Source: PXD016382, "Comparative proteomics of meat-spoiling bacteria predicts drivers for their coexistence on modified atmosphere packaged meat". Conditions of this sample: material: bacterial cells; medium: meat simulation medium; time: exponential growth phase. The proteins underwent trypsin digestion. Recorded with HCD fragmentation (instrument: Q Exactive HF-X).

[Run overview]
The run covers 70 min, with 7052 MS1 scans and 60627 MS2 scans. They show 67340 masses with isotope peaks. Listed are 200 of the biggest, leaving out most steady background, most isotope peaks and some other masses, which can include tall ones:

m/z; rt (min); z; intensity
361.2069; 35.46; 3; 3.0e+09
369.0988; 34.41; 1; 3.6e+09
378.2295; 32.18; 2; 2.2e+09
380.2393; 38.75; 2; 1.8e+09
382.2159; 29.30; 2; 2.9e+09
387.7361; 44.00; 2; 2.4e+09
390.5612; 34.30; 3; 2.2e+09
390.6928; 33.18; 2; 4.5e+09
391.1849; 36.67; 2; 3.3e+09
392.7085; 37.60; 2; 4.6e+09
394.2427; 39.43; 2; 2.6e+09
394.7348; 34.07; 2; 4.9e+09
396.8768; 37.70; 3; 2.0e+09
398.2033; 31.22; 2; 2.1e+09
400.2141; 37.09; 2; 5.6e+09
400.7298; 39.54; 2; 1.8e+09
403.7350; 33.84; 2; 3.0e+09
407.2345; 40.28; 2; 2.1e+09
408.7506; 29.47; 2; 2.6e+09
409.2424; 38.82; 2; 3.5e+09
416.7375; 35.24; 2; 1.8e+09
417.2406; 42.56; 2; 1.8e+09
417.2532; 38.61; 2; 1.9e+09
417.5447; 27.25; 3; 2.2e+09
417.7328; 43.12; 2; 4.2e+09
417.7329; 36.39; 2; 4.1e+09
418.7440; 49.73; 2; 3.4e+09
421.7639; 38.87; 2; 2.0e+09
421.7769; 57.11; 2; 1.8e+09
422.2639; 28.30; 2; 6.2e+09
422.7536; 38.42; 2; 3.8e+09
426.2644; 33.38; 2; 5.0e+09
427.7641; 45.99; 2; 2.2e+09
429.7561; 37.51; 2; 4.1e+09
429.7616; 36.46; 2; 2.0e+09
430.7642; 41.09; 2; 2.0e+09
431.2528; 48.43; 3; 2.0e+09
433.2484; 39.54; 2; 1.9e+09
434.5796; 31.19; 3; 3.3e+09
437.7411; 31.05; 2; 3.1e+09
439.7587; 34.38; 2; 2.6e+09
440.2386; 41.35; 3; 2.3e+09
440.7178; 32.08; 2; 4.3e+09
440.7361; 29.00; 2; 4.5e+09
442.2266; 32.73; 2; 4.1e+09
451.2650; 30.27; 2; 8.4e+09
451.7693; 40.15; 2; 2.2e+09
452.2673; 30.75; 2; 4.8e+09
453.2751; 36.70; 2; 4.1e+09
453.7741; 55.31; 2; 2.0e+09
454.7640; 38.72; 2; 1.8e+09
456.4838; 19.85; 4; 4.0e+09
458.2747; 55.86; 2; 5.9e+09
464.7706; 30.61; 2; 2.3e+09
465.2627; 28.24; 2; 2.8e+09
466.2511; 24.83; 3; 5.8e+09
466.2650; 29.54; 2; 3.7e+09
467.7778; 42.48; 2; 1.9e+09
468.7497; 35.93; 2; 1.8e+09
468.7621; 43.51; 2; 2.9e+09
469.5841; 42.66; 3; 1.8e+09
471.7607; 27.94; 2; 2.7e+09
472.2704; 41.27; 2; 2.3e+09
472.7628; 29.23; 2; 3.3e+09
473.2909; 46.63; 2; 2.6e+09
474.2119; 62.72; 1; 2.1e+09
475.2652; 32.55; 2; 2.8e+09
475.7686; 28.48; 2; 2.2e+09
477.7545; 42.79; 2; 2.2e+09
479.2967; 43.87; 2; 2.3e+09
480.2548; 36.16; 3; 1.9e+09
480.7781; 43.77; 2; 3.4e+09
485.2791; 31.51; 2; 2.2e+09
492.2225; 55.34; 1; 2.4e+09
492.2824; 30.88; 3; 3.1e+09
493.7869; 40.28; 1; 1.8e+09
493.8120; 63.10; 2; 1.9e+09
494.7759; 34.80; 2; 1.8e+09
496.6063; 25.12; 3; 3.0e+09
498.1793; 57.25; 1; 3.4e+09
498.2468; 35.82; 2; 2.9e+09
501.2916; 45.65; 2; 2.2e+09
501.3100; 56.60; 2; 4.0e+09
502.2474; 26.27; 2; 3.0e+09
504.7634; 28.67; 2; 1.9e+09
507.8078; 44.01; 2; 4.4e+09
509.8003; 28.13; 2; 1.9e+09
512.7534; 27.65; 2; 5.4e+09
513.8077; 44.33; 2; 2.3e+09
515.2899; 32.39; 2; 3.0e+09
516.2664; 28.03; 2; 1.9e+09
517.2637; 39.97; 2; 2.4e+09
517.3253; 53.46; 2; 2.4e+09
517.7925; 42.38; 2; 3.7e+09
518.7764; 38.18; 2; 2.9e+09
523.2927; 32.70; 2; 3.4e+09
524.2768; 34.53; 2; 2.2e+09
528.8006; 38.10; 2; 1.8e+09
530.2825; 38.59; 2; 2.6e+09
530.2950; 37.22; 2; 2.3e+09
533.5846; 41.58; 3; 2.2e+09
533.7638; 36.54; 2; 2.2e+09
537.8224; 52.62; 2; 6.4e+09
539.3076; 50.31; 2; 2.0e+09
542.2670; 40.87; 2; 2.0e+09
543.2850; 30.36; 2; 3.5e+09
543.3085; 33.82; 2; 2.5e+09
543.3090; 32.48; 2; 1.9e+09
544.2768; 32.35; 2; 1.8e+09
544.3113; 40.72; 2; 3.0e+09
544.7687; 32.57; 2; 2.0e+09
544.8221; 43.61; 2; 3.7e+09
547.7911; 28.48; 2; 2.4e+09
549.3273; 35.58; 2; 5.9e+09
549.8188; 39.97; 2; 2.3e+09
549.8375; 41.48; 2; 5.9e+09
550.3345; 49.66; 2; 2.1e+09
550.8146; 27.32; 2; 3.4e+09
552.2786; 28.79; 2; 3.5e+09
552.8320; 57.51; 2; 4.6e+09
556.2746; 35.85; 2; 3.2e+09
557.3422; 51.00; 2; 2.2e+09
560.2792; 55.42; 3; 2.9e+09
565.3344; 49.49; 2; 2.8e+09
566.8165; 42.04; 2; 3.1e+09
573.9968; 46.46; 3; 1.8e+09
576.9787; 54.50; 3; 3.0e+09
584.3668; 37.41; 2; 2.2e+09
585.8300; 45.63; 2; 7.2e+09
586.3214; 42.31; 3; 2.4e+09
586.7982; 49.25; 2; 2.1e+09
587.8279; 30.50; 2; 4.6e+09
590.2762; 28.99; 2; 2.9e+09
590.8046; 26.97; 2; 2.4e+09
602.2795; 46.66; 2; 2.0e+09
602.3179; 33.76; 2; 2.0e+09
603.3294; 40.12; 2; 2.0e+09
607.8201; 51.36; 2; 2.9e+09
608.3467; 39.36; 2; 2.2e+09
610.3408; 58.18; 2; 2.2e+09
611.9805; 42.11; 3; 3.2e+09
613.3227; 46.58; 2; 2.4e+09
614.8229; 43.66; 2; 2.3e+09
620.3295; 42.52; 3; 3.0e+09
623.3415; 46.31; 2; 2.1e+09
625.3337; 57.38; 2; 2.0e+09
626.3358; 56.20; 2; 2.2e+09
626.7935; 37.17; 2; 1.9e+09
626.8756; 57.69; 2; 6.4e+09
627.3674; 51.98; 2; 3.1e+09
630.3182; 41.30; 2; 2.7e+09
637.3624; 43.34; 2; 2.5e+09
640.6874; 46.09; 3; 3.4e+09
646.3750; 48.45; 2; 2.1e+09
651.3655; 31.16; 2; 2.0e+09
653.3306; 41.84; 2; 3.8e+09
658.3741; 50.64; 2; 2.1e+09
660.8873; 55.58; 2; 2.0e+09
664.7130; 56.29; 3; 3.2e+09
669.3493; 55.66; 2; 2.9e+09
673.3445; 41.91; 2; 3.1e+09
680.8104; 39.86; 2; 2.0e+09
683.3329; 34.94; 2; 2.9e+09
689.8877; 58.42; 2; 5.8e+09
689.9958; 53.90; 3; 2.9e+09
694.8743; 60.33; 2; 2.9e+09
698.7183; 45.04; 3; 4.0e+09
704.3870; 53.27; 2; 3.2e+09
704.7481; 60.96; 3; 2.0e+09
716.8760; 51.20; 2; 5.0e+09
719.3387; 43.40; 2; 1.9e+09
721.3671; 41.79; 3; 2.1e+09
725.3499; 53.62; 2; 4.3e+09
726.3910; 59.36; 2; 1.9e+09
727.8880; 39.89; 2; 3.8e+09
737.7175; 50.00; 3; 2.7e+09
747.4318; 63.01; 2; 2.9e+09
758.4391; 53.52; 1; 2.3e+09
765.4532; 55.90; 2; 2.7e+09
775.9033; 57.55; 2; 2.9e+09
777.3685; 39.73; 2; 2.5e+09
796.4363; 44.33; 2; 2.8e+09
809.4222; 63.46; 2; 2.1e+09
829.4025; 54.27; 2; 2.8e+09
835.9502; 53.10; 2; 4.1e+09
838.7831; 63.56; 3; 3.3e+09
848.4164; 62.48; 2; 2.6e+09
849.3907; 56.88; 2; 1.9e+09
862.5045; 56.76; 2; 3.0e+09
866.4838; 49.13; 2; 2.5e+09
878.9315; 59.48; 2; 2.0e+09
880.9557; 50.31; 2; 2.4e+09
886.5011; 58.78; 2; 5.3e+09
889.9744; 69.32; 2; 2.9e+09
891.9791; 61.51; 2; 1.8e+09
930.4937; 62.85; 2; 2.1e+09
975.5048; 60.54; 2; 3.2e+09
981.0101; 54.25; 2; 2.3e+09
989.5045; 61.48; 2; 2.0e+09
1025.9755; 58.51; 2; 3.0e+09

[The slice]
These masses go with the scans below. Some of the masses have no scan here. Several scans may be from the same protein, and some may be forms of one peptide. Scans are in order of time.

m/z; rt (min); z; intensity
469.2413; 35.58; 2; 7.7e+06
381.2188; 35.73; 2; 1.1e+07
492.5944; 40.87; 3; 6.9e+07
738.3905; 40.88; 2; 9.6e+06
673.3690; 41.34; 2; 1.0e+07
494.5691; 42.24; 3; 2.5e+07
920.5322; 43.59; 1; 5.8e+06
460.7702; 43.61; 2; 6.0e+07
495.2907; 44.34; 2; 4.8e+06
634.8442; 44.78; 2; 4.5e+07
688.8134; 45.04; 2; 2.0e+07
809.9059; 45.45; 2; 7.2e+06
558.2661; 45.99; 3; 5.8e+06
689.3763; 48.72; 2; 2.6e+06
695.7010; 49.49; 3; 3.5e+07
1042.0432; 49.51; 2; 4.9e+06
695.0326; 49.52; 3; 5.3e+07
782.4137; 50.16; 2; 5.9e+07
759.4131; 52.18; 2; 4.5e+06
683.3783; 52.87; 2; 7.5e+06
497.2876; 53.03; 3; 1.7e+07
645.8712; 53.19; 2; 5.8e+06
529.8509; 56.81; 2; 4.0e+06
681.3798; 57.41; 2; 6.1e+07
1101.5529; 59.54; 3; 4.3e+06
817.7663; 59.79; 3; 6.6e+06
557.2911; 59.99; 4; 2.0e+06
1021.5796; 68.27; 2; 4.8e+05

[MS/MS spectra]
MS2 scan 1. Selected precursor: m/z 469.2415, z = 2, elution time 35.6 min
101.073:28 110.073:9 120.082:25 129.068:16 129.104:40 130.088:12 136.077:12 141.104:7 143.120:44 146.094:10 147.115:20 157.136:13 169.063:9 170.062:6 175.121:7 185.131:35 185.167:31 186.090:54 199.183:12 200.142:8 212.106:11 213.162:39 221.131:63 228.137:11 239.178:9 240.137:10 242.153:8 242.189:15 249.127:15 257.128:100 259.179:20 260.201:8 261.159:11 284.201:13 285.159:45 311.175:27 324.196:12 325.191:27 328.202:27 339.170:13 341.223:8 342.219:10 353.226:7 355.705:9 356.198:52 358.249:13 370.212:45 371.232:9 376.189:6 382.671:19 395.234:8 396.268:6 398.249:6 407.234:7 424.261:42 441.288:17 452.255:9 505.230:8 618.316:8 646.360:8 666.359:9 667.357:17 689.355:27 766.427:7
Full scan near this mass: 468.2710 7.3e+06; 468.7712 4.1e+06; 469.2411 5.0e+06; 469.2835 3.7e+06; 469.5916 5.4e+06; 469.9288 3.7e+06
Proposed peptide: TFAIEDNK [99%]
Identified fragments: 120.082 immonium F, 129.104 y1-H2O, 130.088 y1-NH3, 147.115 y1, 221.131 a2, 249.127 b2, 261.159 y2, 376.189 y3, 505.230 y4, 618.316 y5, 689.355 y6

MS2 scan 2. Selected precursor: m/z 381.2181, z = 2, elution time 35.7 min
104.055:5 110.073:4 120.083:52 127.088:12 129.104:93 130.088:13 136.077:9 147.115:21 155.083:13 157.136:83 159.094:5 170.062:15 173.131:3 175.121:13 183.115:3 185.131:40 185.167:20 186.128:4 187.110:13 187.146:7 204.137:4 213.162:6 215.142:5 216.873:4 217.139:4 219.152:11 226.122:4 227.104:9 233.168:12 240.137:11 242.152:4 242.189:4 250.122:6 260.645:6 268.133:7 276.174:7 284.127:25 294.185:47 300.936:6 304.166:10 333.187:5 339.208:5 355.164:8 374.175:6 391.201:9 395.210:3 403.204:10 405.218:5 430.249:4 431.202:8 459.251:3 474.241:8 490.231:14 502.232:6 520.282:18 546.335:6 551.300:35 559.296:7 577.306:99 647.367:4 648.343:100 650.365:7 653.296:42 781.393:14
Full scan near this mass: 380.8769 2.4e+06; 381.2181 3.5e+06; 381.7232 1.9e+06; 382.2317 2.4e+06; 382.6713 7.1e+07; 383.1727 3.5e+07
Proposed peptide: LAGPEFK [99%]
Identified fragments: 120.083 immonium F, 127.088 int GP-CO, 129.104 y1-H2O, 130.088 y1-NH3, 147.115 y1, 155.083 int GP, 157.136 a2, 185.131 b2, 226.122 int AGP, 227.104 int PE, 242.152 b3, 260.645 y4++, 276.174 y2-H2O, 284.127 int GPE, 294.185 y2, 339.208 b4, 355.164 int AGPE, 374.175 int PEF, 405.218 y3-H2O, 520.282 y4, 559.296 y5-H2O, 577.306 y5, 648.343 y6

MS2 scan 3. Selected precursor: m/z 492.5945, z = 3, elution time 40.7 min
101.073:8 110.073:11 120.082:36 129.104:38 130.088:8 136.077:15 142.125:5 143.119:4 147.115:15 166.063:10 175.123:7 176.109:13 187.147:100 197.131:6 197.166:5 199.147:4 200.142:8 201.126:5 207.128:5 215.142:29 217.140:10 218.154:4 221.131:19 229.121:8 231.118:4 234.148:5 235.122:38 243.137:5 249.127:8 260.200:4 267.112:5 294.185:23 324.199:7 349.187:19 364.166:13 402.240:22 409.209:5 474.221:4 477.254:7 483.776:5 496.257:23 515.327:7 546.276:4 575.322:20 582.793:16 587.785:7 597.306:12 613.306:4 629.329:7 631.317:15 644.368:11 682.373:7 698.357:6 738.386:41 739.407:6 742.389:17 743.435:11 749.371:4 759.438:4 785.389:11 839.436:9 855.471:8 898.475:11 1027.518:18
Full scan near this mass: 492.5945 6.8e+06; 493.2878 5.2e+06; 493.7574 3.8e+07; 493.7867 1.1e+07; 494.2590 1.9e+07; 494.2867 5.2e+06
Proposed peptide: TIPHEISTTFSSR [99%]
Identified fragments: 110.073 immonium H, 120.082 immonium F, 175.123 y1, 187.147 a2, 197.131 b2-H2O, 201.126 int IS, 207.128 int PH-CO, 215.142 b2, 221.131 int TF-CO, 235.122 int PH, 243.137 int EI, 249.127 int TF, 267.112 int HE, 294.185 b3-H2O, 349.187 y3, 364.166 int PHE, 477.254 int IPHE, 496.257 y4, 582.793 y10++, 597.306 y5, 631.317 y11++, 698.357 y6, 738.386 prec++, 785.389 y7, 898.475 y8, 1027.518 y9

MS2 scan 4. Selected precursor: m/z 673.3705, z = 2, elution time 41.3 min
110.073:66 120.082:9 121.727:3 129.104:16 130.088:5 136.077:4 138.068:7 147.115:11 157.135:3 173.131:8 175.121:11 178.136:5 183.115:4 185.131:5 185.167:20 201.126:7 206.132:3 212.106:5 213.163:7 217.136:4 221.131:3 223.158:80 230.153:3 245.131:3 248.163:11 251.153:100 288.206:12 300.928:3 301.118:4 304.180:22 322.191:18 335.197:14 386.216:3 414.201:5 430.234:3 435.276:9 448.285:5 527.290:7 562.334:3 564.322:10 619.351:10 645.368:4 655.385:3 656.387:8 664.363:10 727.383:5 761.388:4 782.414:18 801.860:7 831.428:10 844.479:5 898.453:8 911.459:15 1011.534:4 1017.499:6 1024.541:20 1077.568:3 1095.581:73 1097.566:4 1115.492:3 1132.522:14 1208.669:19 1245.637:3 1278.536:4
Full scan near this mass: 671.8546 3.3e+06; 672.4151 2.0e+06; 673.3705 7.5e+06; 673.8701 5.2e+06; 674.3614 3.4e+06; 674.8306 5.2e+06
Proposed peptide: HLALEYGNLSTK [99%]
Identified fragments: 110.073 immonium H, 129.104 y1-H2O, 130.088 y1-NH3, 136.077 immonium Y, 147.115 y1, 157.135 int LA-CO, 173.131 int LS-CO, 183.115 int LS-H2O, 185.131 int LA, 201.126 int LS, 223.158 a2, 230.153 y2-H2O, 248.163 y2, 251.153 b2, 304.180 b3-H2O, 322.191 b3, 335.197 y3, 435.276 b4, 448.285 y4, 564.322 b5, 619.351 y6, 664.363 prec-H2O++, 727.383 b6, 782.414 y7, 898.453 b8, 911.459 y8, 1011.534 b9, 1024.541 y9, 1077.568 y10-H2O, 1095.581 y10, 1208.669 y11

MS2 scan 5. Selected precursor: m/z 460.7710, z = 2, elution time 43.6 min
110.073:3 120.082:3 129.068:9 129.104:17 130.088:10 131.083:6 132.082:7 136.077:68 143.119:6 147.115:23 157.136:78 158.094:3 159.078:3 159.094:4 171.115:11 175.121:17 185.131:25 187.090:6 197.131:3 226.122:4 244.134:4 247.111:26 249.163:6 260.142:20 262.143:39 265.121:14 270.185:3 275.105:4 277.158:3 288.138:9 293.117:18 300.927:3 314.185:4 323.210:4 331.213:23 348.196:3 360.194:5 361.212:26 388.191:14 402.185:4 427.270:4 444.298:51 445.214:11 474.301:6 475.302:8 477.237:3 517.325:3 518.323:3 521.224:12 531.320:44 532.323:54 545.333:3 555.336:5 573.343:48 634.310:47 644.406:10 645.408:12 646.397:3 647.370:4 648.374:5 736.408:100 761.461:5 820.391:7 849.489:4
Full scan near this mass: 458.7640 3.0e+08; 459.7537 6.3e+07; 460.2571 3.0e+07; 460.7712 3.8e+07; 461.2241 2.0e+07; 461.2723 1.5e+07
Proposed peptide: ALYEIGVR [99%]
Identified fragments: 136.077 immonium Y, 143.119 int IG-CO, 157.136 a2, 158.094 y1-NH3, 171.115 int IG, 175.121 y1, 185.131 b2, 249.163 int LY-CO, 265.121 int YE-CO, 270.185 int IGV, 275.105 int YE-H2O, 277.158 int LY, 293.117 int YE, 314.185 y3-NH3, 331.213 y3, 348.196 b3, 360.194 y6-NH3++, 427.270 y4-NH3, 444.298 y4, 477.237 b4, 555.336 y5-H2O, 573.343 y5, 736.408 y6, 849.489 y7

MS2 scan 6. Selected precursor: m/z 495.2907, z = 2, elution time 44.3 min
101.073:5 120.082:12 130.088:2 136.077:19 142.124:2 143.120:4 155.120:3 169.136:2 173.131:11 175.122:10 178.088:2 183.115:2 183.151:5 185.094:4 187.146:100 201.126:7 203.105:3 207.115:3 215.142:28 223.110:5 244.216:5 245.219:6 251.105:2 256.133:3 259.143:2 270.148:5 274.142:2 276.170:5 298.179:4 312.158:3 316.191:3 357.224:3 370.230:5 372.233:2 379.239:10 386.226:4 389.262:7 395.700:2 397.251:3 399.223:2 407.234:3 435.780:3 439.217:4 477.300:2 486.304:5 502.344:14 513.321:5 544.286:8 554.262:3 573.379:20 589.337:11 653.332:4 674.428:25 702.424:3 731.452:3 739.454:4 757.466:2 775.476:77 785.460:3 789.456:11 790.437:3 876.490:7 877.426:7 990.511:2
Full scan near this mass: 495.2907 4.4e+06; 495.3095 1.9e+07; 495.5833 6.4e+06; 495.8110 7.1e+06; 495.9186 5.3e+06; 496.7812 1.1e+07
Proposed peptide: LSSLSLVDR [90%]
Identified fragments: 173.131 a2, 175.122 y1, 183.115 b2-H2O, 201.126 b2, 270.148 b3-H2O, 386.226 y7-H2O++, 589.337 y5, 702.424 y6, 789.456 y7, 876.490 y8
Probable co-eluting peptide: TLTTALITR, charge 2, m/z 495.31; its peaks: 215.142 b2, 276.170 y2, 316.191 b3, 502.344 y4, 573.379 y5, 674.428 y6, 775.476 y7

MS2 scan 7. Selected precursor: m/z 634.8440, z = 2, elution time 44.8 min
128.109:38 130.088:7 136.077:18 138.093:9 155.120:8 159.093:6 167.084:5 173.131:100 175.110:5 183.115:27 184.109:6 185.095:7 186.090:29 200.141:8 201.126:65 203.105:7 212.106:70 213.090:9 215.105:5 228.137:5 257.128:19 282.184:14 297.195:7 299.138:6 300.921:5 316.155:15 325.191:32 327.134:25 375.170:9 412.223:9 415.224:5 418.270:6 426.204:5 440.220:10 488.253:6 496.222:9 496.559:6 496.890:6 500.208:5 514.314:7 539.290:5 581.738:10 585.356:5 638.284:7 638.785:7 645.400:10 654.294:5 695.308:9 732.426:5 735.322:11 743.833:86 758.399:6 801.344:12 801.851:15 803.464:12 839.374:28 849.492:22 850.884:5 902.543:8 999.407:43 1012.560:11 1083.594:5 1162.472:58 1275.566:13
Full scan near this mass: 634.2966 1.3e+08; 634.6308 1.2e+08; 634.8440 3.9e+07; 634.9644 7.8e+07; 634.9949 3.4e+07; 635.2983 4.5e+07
Proposed peptide: ANAYGFGAVATVK [90%]
Identified fragments: 130.088 y1-NH3, 136.077 immonium Y, 186.090 b2, 257.128 b3, 418.270 y4, 645.400 y7, 735.322 b8-NH3, 849.492 y9, 1012.560 y10, 1083.594 y11

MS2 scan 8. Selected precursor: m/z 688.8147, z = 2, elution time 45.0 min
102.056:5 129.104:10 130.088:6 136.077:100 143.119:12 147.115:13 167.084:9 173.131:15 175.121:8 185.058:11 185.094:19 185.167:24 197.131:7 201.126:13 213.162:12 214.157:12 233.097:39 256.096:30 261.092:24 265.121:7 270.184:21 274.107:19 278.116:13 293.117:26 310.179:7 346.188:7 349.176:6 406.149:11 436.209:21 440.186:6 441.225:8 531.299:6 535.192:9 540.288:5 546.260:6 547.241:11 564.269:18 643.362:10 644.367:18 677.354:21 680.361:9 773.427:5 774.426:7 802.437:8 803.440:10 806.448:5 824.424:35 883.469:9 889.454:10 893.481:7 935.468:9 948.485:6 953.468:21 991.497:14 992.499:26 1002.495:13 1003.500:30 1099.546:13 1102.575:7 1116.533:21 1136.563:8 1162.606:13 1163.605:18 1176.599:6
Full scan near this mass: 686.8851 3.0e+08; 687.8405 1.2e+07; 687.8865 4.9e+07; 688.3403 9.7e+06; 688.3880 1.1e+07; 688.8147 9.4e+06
Proposed peptide: EMYEFIQSSDK [99%]
Identified fragments: 102.056 a1, 129.104 y1-H2O, 130.088 y1-NH3, 136.077 immonium Y, 147.115 y1, 233.097 a2, 261.092 b2, 349.176 y3, 406.149 b3-H2O, 436.209 y4, 440.186 int YEF, 535.192 b4-H2O, 546.260 y5-H2O, 547.241 y5-NH3, 564.269 y5, 677.354 y6, 824.424 y7, 953.468 y8, 1116.533 y9
Probable co-eluting peptide: YNSETLEVMYK, charge 2, m/z 688.84; its peaks: 278.116 b2, 310.179 y2, 441.225 y3, 540.288 y4, 883.469 y7, 1099.546 y9

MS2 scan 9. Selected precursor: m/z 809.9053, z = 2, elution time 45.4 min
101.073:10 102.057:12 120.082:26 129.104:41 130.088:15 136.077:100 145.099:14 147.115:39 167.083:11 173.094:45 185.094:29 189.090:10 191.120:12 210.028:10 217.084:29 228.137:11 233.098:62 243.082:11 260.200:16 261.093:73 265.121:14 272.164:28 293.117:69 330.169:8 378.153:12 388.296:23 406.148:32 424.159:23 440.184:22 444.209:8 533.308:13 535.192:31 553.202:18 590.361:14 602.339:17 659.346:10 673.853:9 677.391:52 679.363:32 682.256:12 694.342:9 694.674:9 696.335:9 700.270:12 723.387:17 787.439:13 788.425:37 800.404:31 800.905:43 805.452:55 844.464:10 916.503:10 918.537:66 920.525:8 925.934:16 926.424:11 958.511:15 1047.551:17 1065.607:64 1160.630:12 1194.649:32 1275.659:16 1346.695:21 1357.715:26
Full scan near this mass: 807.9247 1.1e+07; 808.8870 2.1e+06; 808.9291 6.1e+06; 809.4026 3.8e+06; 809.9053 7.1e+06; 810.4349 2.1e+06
Proposed peptide: EMYEFIQSSDKLK via the M+1 peak [99%]
Identified fragments: 101.073 immonium Q, 102.057 a1, 120.082 immonium F, 129.104 y1-H2O, 130.088 y1-NH3, 136.077 immonium Y, 147.115 y1, 233.098 a2, 243.082 b2-H2O, 260.200 y2, 261.093 b2, 265.121 int YE-CO, 293.117 int YE, 388.296 y3, 406.148 b3-H2O, 424.159 b3, 440.184 int YEF, 533.308 y9++, 535.192 b4-H2O, 553.202 b4, 590.361 y5, 677.391 y6, 679.363 y11++, 682.256 b5-H2O, 700.270 b5, 787.439 y7-H2O, 788.425 y7-NH3, 800.404 prec-H2O++, 800.905 prec-H2O++ isotope, 805.452 y7, 918.537 y8, 1065.607 y9, 1194.649 y10, 1357.715 y11

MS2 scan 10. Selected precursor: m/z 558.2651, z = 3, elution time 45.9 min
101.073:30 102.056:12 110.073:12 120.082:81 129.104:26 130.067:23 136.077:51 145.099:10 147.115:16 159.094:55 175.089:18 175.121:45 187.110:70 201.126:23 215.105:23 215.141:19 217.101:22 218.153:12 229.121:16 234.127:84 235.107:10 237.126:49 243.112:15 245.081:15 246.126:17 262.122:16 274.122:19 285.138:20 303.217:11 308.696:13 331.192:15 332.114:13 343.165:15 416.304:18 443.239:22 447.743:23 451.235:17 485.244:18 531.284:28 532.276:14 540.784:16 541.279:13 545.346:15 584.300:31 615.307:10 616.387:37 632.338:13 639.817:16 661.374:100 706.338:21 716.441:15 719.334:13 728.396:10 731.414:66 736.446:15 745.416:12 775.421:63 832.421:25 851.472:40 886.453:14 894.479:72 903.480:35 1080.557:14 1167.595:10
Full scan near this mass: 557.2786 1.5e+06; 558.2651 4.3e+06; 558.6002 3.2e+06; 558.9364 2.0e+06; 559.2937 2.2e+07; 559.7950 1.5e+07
Proposed peptide: NFDESWYDAEIKR [99%]
Identified fragments: 102.056 immonium E, 120.082 immonium F, 136.077 immonium Y, 159.094 immonium W, 175.121 y1, 234.127 a2, 245.081 int DE, 246.126 int SW-CO, 262.122 b2, 274.122 int SW, 303.217 y2, 308.696 y5++, 332.114 int DES, 416.304 y3, 447.743 y7++, 532.276 y8-NH3++, 540.784 y8++, 545.346 y4, 584.300 y9++, 616.387 y5, 639.817 y10-H2O++, 706.338 y11++, 731.414 y6, 894.479 y7, 1080.557 y8, 1167.595 y9
Probable co-eluting peptide: DKLEEIAQLTPTDAK, charge 3, m/z 557.97; its peaks: 147.115 y1, 218.153 y2, 531.284 y5, 615.307 b5, 728.396 b6, 745.416 y7

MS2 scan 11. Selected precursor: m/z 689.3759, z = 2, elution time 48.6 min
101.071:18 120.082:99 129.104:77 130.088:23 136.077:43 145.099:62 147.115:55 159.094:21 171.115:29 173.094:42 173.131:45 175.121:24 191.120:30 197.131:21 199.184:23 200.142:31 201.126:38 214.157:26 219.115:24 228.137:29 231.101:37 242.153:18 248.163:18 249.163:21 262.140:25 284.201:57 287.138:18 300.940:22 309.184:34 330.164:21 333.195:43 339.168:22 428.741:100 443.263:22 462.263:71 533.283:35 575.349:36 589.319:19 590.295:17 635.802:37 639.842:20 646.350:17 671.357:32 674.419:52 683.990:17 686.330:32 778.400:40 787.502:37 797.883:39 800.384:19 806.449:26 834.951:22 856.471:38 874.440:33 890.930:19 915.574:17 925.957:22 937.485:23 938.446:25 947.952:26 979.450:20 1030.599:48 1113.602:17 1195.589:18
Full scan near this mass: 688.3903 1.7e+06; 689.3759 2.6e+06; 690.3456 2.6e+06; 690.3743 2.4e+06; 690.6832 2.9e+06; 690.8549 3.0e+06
Proposed peptide: VTM[Oxidation]DQIVISLDK [99%]
Identified fragments: 101.071 immonium Q, 129.104 y1-H2O, 130.088 y1-NH3, 147.115 y1, 173.131 a2, 201.126 b2, 262.140 y2, 462.263 y4, 575.349 y5, 589.319 y10++, 639.842 y11++, 674.419 y6, 686.330 b6-H2O, 787.502 y7, 915.574 y8, 1030.599 y9

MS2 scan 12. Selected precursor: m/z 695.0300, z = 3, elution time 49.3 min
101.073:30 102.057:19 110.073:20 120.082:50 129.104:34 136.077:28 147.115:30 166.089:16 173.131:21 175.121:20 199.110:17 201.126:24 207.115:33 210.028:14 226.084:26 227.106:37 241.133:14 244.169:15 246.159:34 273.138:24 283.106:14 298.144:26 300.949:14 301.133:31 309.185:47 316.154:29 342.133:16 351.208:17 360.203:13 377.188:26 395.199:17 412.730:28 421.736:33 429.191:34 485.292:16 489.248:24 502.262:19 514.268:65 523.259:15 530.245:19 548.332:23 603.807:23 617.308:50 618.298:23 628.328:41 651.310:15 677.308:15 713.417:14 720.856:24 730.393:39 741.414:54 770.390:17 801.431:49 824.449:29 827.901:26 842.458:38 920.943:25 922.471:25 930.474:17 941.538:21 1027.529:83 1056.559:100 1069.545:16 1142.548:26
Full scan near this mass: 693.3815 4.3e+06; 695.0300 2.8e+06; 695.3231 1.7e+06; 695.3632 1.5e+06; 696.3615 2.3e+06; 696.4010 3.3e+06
Proposed peptide: TRPSWITVDPEAIQENAR [99%]
Identified fragments: 101.073 immonium Q, 102.057 immonium E, 173.131 int TV-CO, 175.121 y1, 199.110 int PE-CO, 201.126 int TV, 227.106 int PE, 241.133 b2-NH3, 246.159 y2, 298.144 int PEA, 316.154 int TVD, 342.133 int DPE, 360.203 y3, 412.730 b7-H2O++, 421.736 b7++, 489.248 y4, 514.268 y9++, 617.308 y5, 628.328 b5, 713.417 a6, 730.393 y6, 741.414 b6, 801.431 y7, 824.449 b7-H2O, 842.458 b7, 930.474 y8, 941.538 b8, 1027.529 y9, 1056.559 b9, 1142.548 y10

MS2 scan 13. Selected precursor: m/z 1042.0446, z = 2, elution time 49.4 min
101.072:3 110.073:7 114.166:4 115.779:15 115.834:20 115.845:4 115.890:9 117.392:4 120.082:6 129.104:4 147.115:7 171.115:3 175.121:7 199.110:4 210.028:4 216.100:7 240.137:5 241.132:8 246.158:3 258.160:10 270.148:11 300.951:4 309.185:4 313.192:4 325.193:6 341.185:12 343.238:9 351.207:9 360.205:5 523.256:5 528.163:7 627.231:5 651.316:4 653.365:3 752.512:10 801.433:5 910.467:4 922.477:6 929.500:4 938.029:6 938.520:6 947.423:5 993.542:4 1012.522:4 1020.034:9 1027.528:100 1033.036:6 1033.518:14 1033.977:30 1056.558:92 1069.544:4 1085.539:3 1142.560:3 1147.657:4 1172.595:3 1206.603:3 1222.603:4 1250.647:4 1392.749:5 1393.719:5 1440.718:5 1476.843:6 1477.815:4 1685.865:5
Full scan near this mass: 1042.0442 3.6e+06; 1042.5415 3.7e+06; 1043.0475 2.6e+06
Same neutral mass as scan 12, at another charge and at about the same time. Shared peaks include that scan's b9, y1, y2, y3, y7, y9 and y10.
Proposed peptide: TRPSWITVDPEAIQENAR [90%]
Identified fragments: 101.072 immonium Q, 175.121 y1, 241.132 b2-NH3, 246.158 y2, 258.160 b2, 313.192 int AIQ, 360.205 y3, 801.433 y7, 910.467 b16-H2O++, 1027.528 y9, 1033.036 prec-H2O++, 1056.558 b9, 1142.560 y10

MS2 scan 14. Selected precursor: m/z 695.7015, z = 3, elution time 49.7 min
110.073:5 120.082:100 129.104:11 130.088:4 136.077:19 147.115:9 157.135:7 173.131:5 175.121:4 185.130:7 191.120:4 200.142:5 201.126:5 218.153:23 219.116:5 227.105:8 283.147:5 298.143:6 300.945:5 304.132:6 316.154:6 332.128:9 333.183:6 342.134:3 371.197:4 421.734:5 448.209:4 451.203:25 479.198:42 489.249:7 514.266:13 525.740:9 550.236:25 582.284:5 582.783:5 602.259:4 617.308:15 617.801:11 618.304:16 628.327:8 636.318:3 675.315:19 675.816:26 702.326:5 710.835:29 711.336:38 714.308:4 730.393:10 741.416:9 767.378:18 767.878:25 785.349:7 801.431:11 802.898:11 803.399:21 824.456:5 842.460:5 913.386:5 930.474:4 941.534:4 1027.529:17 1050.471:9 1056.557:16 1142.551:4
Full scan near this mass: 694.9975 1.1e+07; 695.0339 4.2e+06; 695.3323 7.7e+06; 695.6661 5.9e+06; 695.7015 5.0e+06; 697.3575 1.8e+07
Proposed peptide: TRPSWITVDPEAIQENAR via the M+2 peak [99%]
Identified fragments: 175.121 y1, 421.734 b7++, 489.249 y4, 514.266 y9++, 617.308 y5, 628.327 b5, 730.393 y6, 741.416 b6, 801.431 y7, 824.456 b7-H2O, 842.460 b7, 930.474 y8, 941.534 b8, 1027.529 y9, 1056.557 b9, 1142.551 y10

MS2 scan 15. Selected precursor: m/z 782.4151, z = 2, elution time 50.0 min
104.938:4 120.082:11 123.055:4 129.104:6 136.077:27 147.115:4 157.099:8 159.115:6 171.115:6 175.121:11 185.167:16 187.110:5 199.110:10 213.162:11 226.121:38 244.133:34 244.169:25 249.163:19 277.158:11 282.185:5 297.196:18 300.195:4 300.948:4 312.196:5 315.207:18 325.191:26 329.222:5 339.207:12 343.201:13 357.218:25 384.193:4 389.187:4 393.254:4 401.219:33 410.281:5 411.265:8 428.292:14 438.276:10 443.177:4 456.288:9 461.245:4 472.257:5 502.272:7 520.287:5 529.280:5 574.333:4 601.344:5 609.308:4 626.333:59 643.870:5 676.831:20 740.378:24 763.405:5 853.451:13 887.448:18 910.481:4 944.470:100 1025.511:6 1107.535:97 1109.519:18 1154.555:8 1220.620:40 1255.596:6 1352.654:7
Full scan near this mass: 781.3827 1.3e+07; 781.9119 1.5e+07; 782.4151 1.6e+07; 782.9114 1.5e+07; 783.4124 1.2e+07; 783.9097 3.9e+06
Proposed peptide: VGSVLYGFNPGAPER via the M+1 peak [99%]
Identified fragments: 120.082 immonium F, 129.104 a2, 136.077 immonium Y, 157.099 b2, 159.115 int SV-CO, 175.121 y1, 185.167 int VL-CO, 187.110 int SV, 213.162 int VL, 226.121 b3-H2O, 244.133 b3, 249.163 int LY-CO, 277.158 int LY, 282.185 int SVL-H2O, 300.195 int SVL, 315.207 a4, 325.191 b4-H2O, 343.201 b4, 357.218 int GSVL, 384.193 y3-NH3, 401.219 y3, 428.292 a5, 438.276 b5-H2O, 456.288 b5, 472.257 y4, 529.280 y5, 601.344 b6-H2O, 609.308 y6-NH3, 626.333 y6, 740.378 y7, 887.448 y8, 944.470 y9, 1107.535 y10, 1220.620 y11

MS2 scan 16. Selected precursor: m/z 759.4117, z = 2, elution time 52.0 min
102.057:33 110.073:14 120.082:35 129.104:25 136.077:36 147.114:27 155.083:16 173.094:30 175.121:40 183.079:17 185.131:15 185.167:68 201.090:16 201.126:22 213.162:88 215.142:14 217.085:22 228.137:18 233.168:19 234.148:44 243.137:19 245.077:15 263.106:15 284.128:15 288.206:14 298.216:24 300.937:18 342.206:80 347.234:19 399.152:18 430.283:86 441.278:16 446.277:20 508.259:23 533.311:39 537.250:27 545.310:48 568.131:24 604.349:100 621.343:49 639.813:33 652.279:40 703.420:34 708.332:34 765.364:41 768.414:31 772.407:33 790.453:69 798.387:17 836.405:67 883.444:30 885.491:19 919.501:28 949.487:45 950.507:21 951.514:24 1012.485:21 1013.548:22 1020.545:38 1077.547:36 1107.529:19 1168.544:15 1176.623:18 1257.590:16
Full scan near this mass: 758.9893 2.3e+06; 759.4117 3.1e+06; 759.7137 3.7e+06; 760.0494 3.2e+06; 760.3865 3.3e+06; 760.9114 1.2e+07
Proposed peptide: VLEVQLAIDTGM[Oxidation]GR [99%]
Identified fragments: 102.057 immonium E, 175.121 y1, 185.167 a2, 213.162 b2, 298.216 int LAI, 342.206 b3, 441.278 b4, 537.250 y5, 652.279 y6, 765.364 y7, 772.407 y8-CH4SO, 836.405 y8, 885.491 y9-CH4SO, 949.487 y9, 1013.548 y10-CH4SO, 1077.547 y10, 1176.623 y11
Probable co-eluting peptide: HQEILFDESSATESVASAVTR, charge 3, m/z 759.71; its peaks: 446.277 y4, 508.259 b4, 533.311 y5, 604.349 y6, 621.343 b5, 703.420 y7, 768.414 b6, 790.453 y8, 883.444 b7, 919.501 y9, 1012.485 b8, 1020.545 y10, 1257.590 b11

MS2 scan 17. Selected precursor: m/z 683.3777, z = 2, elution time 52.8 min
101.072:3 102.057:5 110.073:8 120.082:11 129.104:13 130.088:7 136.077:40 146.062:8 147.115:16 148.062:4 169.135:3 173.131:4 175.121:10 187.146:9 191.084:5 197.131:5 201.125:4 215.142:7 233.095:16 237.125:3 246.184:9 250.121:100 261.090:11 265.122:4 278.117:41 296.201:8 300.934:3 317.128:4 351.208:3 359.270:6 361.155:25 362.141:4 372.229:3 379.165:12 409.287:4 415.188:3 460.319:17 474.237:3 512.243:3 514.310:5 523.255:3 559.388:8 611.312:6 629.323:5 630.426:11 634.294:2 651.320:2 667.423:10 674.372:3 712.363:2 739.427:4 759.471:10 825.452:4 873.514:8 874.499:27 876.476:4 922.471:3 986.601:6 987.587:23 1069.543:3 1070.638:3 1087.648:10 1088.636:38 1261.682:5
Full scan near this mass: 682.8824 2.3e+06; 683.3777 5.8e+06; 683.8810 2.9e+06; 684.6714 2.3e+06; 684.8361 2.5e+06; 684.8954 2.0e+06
Proposed peptide: unidentified

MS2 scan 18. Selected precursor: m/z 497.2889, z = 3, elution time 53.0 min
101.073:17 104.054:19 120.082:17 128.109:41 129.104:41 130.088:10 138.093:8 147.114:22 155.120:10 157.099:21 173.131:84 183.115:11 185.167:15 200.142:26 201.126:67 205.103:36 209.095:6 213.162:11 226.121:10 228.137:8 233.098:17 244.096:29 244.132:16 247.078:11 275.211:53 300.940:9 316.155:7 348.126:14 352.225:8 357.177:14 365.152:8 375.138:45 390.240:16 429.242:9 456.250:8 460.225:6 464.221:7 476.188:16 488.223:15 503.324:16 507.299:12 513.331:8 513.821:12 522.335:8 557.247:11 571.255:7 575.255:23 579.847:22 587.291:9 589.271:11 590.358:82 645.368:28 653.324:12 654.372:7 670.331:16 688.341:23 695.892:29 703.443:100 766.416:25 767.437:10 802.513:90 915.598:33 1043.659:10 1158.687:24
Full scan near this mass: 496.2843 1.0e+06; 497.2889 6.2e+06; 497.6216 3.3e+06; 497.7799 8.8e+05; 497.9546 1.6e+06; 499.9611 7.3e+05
Compared with scan 11, this peptide measures about 112.11 Da heavier. Shared peaks include scan 11's b2 and y1. Moved by the same mass, divided by the ion's charge: scan 11's y10++ to 645.368 (y11++ here), y11++ to 695.892 (y12++ here).
Proposed peptide: VTMDQIVISLDKK [99%]
Identified fragments: 101.073 immonium Q, 104.054 immonium M, 129.104 y1-H2O, 130.088 y1-NH3, 147.114 y1, 173.131 a2, 183.115 b2-H2O, 185.167 int IV-CO, 201.126 b2, 205.103 int TM-CO, 213.162 int IV, 233.098 int TM, 244.096 int DQ, 244.132 int DK, 247.078 int MD, 275.211 y2, 316.155 int SLD, 348.126 int TMD, 352.225 y6++, 375.138 int MDQ, 390.240 y3, 429.242 int ISLD, 456.250 int DQIV, 476.188 int TMDQ, 488.223 int MDQI, 503.324 y4, 513.331 y9-H2O++, 513.821 y9-NH3++, 522.335 y9++, 557.247 b5-H2O, 575.255 b5, 579.847 y10++, 590.358 y5, 645.368 y11++, 670.331 b6-H2O, 688.341 b6, 695.892 y12++, 703.443 y6, 802.513 y7, 915.598 y8, 1043.659 y9, 1158.687 y10

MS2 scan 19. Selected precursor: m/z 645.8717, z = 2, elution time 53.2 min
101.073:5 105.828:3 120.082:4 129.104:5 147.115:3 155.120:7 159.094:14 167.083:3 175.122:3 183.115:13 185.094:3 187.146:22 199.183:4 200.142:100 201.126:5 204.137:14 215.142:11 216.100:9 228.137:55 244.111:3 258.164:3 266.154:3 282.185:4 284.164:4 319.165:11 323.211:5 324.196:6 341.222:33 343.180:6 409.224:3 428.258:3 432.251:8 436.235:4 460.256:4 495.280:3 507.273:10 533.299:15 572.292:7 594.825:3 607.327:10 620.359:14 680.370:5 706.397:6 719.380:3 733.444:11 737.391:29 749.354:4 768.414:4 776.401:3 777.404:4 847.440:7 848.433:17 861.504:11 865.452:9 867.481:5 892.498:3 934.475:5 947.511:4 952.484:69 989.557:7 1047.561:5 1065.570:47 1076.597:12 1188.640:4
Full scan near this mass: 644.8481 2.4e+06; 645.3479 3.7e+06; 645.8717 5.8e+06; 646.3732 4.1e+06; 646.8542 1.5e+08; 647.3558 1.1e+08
Proposed peptide: TLSQQIIANFR [99%]
Identified fragments: 101.073 immonium Q, 120.082 immonium F, 175.122 y1, 187.146 a2, 215.142 b2, 284.164 b3-H2O, 436.235 y3, 507.273 y4, 620.359 y5, 733.444 y6, 861.504 y7, 989.557 y8, 1076.597 y9

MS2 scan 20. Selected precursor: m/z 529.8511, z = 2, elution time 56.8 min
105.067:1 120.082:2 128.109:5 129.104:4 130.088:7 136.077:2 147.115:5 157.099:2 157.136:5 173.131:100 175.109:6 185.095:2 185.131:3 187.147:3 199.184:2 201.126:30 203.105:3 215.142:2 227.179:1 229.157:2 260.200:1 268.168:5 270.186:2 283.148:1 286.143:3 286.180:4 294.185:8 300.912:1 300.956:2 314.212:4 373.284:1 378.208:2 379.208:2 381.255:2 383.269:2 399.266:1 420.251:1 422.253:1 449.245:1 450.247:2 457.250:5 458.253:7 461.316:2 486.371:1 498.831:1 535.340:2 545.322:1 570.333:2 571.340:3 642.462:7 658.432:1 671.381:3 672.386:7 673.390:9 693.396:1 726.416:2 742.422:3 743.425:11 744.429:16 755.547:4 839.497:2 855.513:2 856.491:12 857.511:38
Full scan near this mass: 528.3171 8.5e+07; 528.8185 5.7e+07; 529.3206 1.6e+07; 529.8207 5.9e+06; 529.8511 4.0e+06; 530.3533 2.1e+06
Proposed peptide: TTTLGVLLLK [90%]
Identified fragments: 129.104 y1-H2O, 130.088 y1-NH3, 147.115 y1, 175.109 a2, 185.095 b2-H2O, 203.105 b2, 260.200 y2, 286.143 b3-H2O, 373.284 y3, 486.371 y4, 642.462 y6, 755.547 y7
Probable co-eluting peptide: SILATLYFK, charge 2, m/z 528.32; its peaks: 201.126 b2, 294.185 y2, 314.212 b3, 457.250 y3, 570.333 y4, 671.381 y5, 742.422 y6, 855.513 y7

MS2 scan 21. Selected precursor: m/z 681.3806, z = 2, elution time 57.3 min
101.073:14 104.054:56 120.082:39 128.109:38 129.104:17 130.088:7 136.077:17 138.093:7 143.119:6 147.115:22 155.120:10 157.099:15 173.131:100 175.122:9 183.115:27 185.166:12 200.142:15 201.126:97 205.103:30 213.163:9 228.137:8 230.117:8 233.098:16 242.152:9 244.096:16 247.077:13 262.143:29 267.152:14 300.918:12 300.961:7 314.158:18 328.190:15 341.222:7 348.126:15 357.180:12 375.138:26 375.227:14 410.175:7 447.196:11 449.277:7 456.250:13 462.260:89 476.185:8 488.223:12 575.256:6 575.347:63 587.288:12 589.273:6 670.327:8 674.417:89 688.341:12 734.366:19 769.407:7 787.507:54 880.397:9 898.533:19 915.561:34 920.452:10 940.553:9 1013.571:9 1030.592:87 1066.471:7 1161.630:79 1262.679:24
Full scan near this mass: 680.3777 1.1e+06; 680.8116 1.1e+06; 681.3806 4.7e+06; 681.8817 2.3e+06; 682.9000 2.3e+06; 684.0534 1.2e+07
Compared with scan 11, this peptide measures about 15.99 Da lighter. Shared peaks include that scan's y1, y2, y4, y5, y6, y7, y8 and y9.
Proposed peptide: VTMDQIVISLDK [99%]
Identified fragments: 101.073 immonium Q, 104.054 immonium M, 129.104 y1-H2O, 130.088 y1-NH3, 147.115 y1, 173.131 a2, 183.115 b2-H2O, 185.166 int IV-CO, 201.126 b2, 205.103 int TM-CO, 213.163 int IV, 233.098 int TM, 242.152 int QI, 244.096 int DQ, 247.077 int MD, 262.143 y2, 314.158 b3-H2O, 341.222 int QIV, 348.126 int TMD, 357.180 int DQI, 375.138 int MDQ, 375.227 y3, 447.196 b4, 449.277 y8-H2O++, 456.250 int DQIV, 462.260 y4, 476.185 int TMDQ, 488.223 int MDQI, 575.256 b5, 575.347 y5, 670.327 b6-H2O, 674.417 y6, 688.341 b6, 769.407 b7-H2O, 787.507 y7, 898.533 y8-NH3, 915.561 y8, 1013.571 y9-NH3, 1030.592 y9, 1161.630 y10, 1262.679 y11

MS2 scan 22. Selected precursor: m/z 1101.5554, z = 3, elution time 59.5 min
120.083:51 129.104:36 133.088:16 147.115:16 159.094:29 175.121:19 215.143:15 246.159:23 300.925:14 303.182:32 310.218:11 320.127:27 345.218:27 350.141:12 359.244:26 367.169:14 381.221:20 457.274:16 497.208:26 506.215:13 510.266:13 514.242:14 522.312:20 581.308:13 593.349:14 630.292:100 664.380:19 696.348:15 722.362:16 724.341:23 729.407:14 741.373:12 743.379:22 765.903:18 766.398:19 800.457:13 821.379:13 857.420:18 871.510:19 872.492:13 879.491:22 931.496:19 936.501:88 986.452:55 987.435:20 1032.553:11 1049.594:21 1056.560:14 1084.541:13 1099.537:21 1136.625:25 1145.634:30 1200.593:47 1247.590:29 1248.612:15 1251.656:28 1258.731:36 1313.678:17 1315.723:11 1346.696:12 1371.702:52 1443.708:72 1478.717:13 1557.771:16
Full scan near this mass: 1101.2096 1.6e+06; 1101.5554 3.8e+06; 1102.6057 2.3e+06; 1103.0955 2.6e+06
Proposed peptide: KYPVNTEVTLIGQDGDEEITIEEFAEYAK via the M+1 peak [70%] or KYPVNTEVTLIGQDGDEEITLEEFAEYAK via the M+1 peak [15%]
The I/L forms fit the peaks equally well.
Identified fragments, assuming the first: 120.083 immonium F, 129.104 y1-H2O, 147.115 y1, 381.221 y3, 510.266 y4, 581.308 y5, 857.420 y7, 931.496 b8, 986.452 y8, 1032.553 b9, 1099.537 y9, 1145.634 b10, 1200.593 y10, 1258.731 b11, 1313.678 y11, 1315.723 b12

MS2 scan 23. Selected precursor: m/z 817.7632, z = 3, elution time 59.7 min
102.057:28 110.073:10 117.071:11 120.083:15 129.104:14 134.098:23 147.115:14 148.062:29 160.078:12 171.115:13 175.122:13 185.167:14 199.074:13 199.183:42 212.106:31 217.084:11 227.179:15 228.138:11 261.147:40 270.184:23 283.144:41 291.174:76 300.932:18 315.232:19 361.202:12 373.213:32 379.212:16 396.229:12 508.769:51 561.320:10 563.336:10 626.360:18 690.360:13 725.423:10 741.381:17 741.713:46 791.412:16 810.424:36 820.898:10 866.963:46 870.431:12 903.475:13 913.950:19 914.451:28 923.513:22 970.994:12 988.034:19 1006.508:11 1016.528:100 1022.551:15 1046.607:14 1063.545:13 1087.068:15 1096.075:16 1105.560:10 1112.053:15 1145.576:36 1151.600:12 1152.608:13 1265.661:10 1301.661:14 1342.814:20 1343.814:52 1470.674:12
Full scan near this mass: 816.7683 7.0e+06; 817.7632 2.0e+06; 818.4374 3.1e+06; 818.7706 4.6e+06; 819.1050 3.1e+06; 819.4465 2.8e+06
Proposed peptide: LQHALANTYLEHLDIIESELE [90%]
Identified fragments: 102.057 immonium E, 110.073 immonium H, 148.062 y1, 261.147 y2, 361.202 b3-H2O, 379.212 b3, 563.336 b5, 810.424 b14++, 866.963 b15++, 923.513 b16++, 988.034 b17++, 1022.551 b18-H2O++, 1087.068 b19-H2O++, 1096.075 b19++, 1105.560 y19++, 1152.608 b20++
Probable co-eluting peptide: VLDGAVAVLDGAAGVEPQTETVWR, charge 3, m/z 818.44; its peaks: 175.122 y1, 561.320 y4, 626.360 b7, 690.360 y5, 725.423 b8, 791.412 y6, 1016.528 y8, 1145.576 y9, 1301.661 y11

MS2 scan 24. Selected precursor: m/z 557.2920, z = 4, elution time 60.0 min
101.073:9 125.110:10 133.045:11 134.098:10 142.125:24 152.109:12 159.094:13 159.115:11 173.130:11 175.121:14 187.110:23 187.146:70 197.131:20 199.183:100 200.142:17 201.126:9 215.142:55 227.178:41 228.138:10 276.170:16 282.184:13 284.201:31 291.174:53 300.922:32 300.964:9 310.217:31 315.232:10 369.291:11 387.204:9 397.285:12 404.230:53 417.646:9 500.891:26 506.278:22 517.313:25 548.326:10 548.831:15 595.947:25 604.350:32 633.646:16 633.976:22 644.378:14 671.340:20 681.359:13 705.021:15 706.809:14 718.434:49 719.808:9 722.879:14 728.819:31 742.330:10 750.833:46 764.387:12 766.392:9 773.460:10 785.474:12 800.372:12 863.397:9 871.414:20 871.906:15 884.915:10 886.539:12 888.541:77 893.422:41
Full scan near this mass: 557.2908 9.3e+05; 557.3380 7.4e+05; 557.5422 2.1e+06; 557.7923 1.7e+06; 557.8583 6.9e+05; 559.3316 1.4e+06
Proposed peptide: unknown

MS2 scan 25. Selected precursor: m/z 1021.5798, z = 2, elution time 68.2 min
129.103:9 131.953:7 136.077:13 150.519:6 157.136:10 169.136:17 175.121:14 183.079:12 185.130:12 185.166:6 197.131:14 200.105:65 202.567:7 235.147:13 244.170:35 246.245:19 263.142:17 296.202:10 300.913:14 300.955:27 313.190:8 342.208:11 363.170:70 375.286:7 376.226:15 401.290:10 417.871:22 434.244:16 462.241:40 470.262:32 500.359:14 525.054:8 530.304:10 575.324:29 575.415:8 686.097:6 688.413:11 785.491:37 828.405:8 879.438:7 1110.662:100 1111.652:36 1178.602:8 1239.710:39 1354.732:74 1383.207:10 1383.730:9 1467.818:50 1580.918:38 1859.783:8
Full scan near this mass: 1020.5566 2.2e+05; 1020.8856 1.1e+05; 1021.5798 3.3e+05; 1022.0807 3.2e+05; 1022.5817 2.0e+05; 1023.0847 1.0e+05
Proposed peptide: AQYVLLDEPLDGLDVLIR [99%]
Identified fragments: 136.077 immonium Y, 175.121 y1, 183.079 b2-NH3, 200.105 b2, 235.147 int YV-CO, 263.142 int YV, 342.208 int LLD, 363.170 b3, 376.226 int YVL, 401.290 y3, 434.244 a4, 462.241 b4, 500.359 y4, 575.324 b5, 688.413 b6, 785.491 y7, 1110.662 y10, 1239.710 y11, 1354.732 y12, 1467.818 y13, 1580.918 y14

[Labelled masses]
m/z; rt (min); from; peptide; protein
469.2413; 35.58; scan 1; TFAIEDNK; ABC transporter ATP-binding protein (A0AB35FZF2)
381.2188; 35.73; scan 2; LAGPEFK; ABC transporter ATP-binding protein (A0AB35FZF2)
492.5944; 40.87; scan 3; TIPHEISTTFSSR; alr
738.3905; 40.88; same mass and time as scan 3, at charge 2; TIPHEISTTFSSR; alr
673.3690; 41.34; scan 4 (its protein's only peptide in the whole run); HLALEYGNLSTK; UPF0397 protein KII88_08360 (A0AB35G0N5) (rests on one peptide)
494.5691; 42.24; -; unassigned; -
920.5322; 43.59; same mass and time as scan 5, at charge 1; ALYEIGVR; alr
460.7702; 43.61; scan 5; ALYEIGVR; alr
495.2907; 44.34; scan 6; LSSLSLVDR; PadR family transcriptional regulator (A0AB35G0A9)
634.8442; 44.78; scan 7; ANAYGFGAVATVK; alr
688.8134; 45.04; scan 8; EMYEFIQSSDK; alr
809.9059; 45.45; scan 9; EMYEFIQSSDKLK via the M+1 peak; alr
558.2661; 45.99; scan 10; NFDESWYDAEIKR; ABC transporter ATP-binding protein (A0AB35FZF2)
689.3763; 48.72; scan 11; VTM[Oxidation]DQIVISLDK; alr
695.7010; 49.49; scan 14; TRPSWITVDPEAIQENAR via the M+2 peak; alr
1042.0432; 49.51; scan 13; TRPSWITVDPEAIQENAR; alr
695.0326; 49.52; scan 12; TRPSWITVDPEAIQENAR; alr
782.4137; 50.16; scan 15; VGSVLYGFNPGAPER via the M+1 peak; alr
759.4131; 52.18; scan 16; VLEVQLAIDTGM[Oxidation]GR; alr
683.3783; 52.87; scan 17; unassigned; -
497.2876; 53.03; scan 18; VTMDQIVISLDKK; alr
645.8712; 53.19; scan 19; TLSQQIIANFR; PadR family transcriptional regulator (A0AB35G0A9)
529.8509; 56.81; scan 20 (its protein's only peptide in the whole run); TTTLGVLLLK; TrkH family potassium uptake protein (A0AB35FWM0) (rests on one peptide)
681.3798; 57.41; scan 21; VTMDQIVISLDK; alr
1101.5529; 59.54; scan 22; KYPVNTEVTLIGQDGDEEITIEEFAEYAK via the M+1 peak (I or L uncertain); alr
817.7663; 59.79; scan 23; LQHALANTYLEHLDIIESELE; a variant or close relative of PadR family transcriptional regulator (A0AB35G0A9)
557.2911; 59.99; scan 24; unassigned; -
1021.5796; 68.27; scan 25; AQYVLLDEPLDGLDVLIR; ABC transporter ATP-binding protein (A0AB35FZF2)

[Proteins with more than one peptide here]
- Scans 1, 2, 10 and 25: 4 peptides of ABC transporter ATP-binding protein (KII88_05000, A0AB35FZF2). These scans cover residues 104-116, 146-163, 209-216 and 263-269 of its 301 residues.
- Scans 3, 5, 7, 8, 9, 11, 12, 13, 14, 15, 16, 18, 21 and 22: 11 peptides of Alanine racemase (alr, A0AB35FXI2). These scans cover residues 10-27, 44-64, 129-142, 153-165, 227-241 and 316-369 of its 375 residues.
- Scans 6, 19 and 23: 3 peptides of PadR family transcriptional regulator (KII88_06115, A0AB35G0A9) or of its close relatives.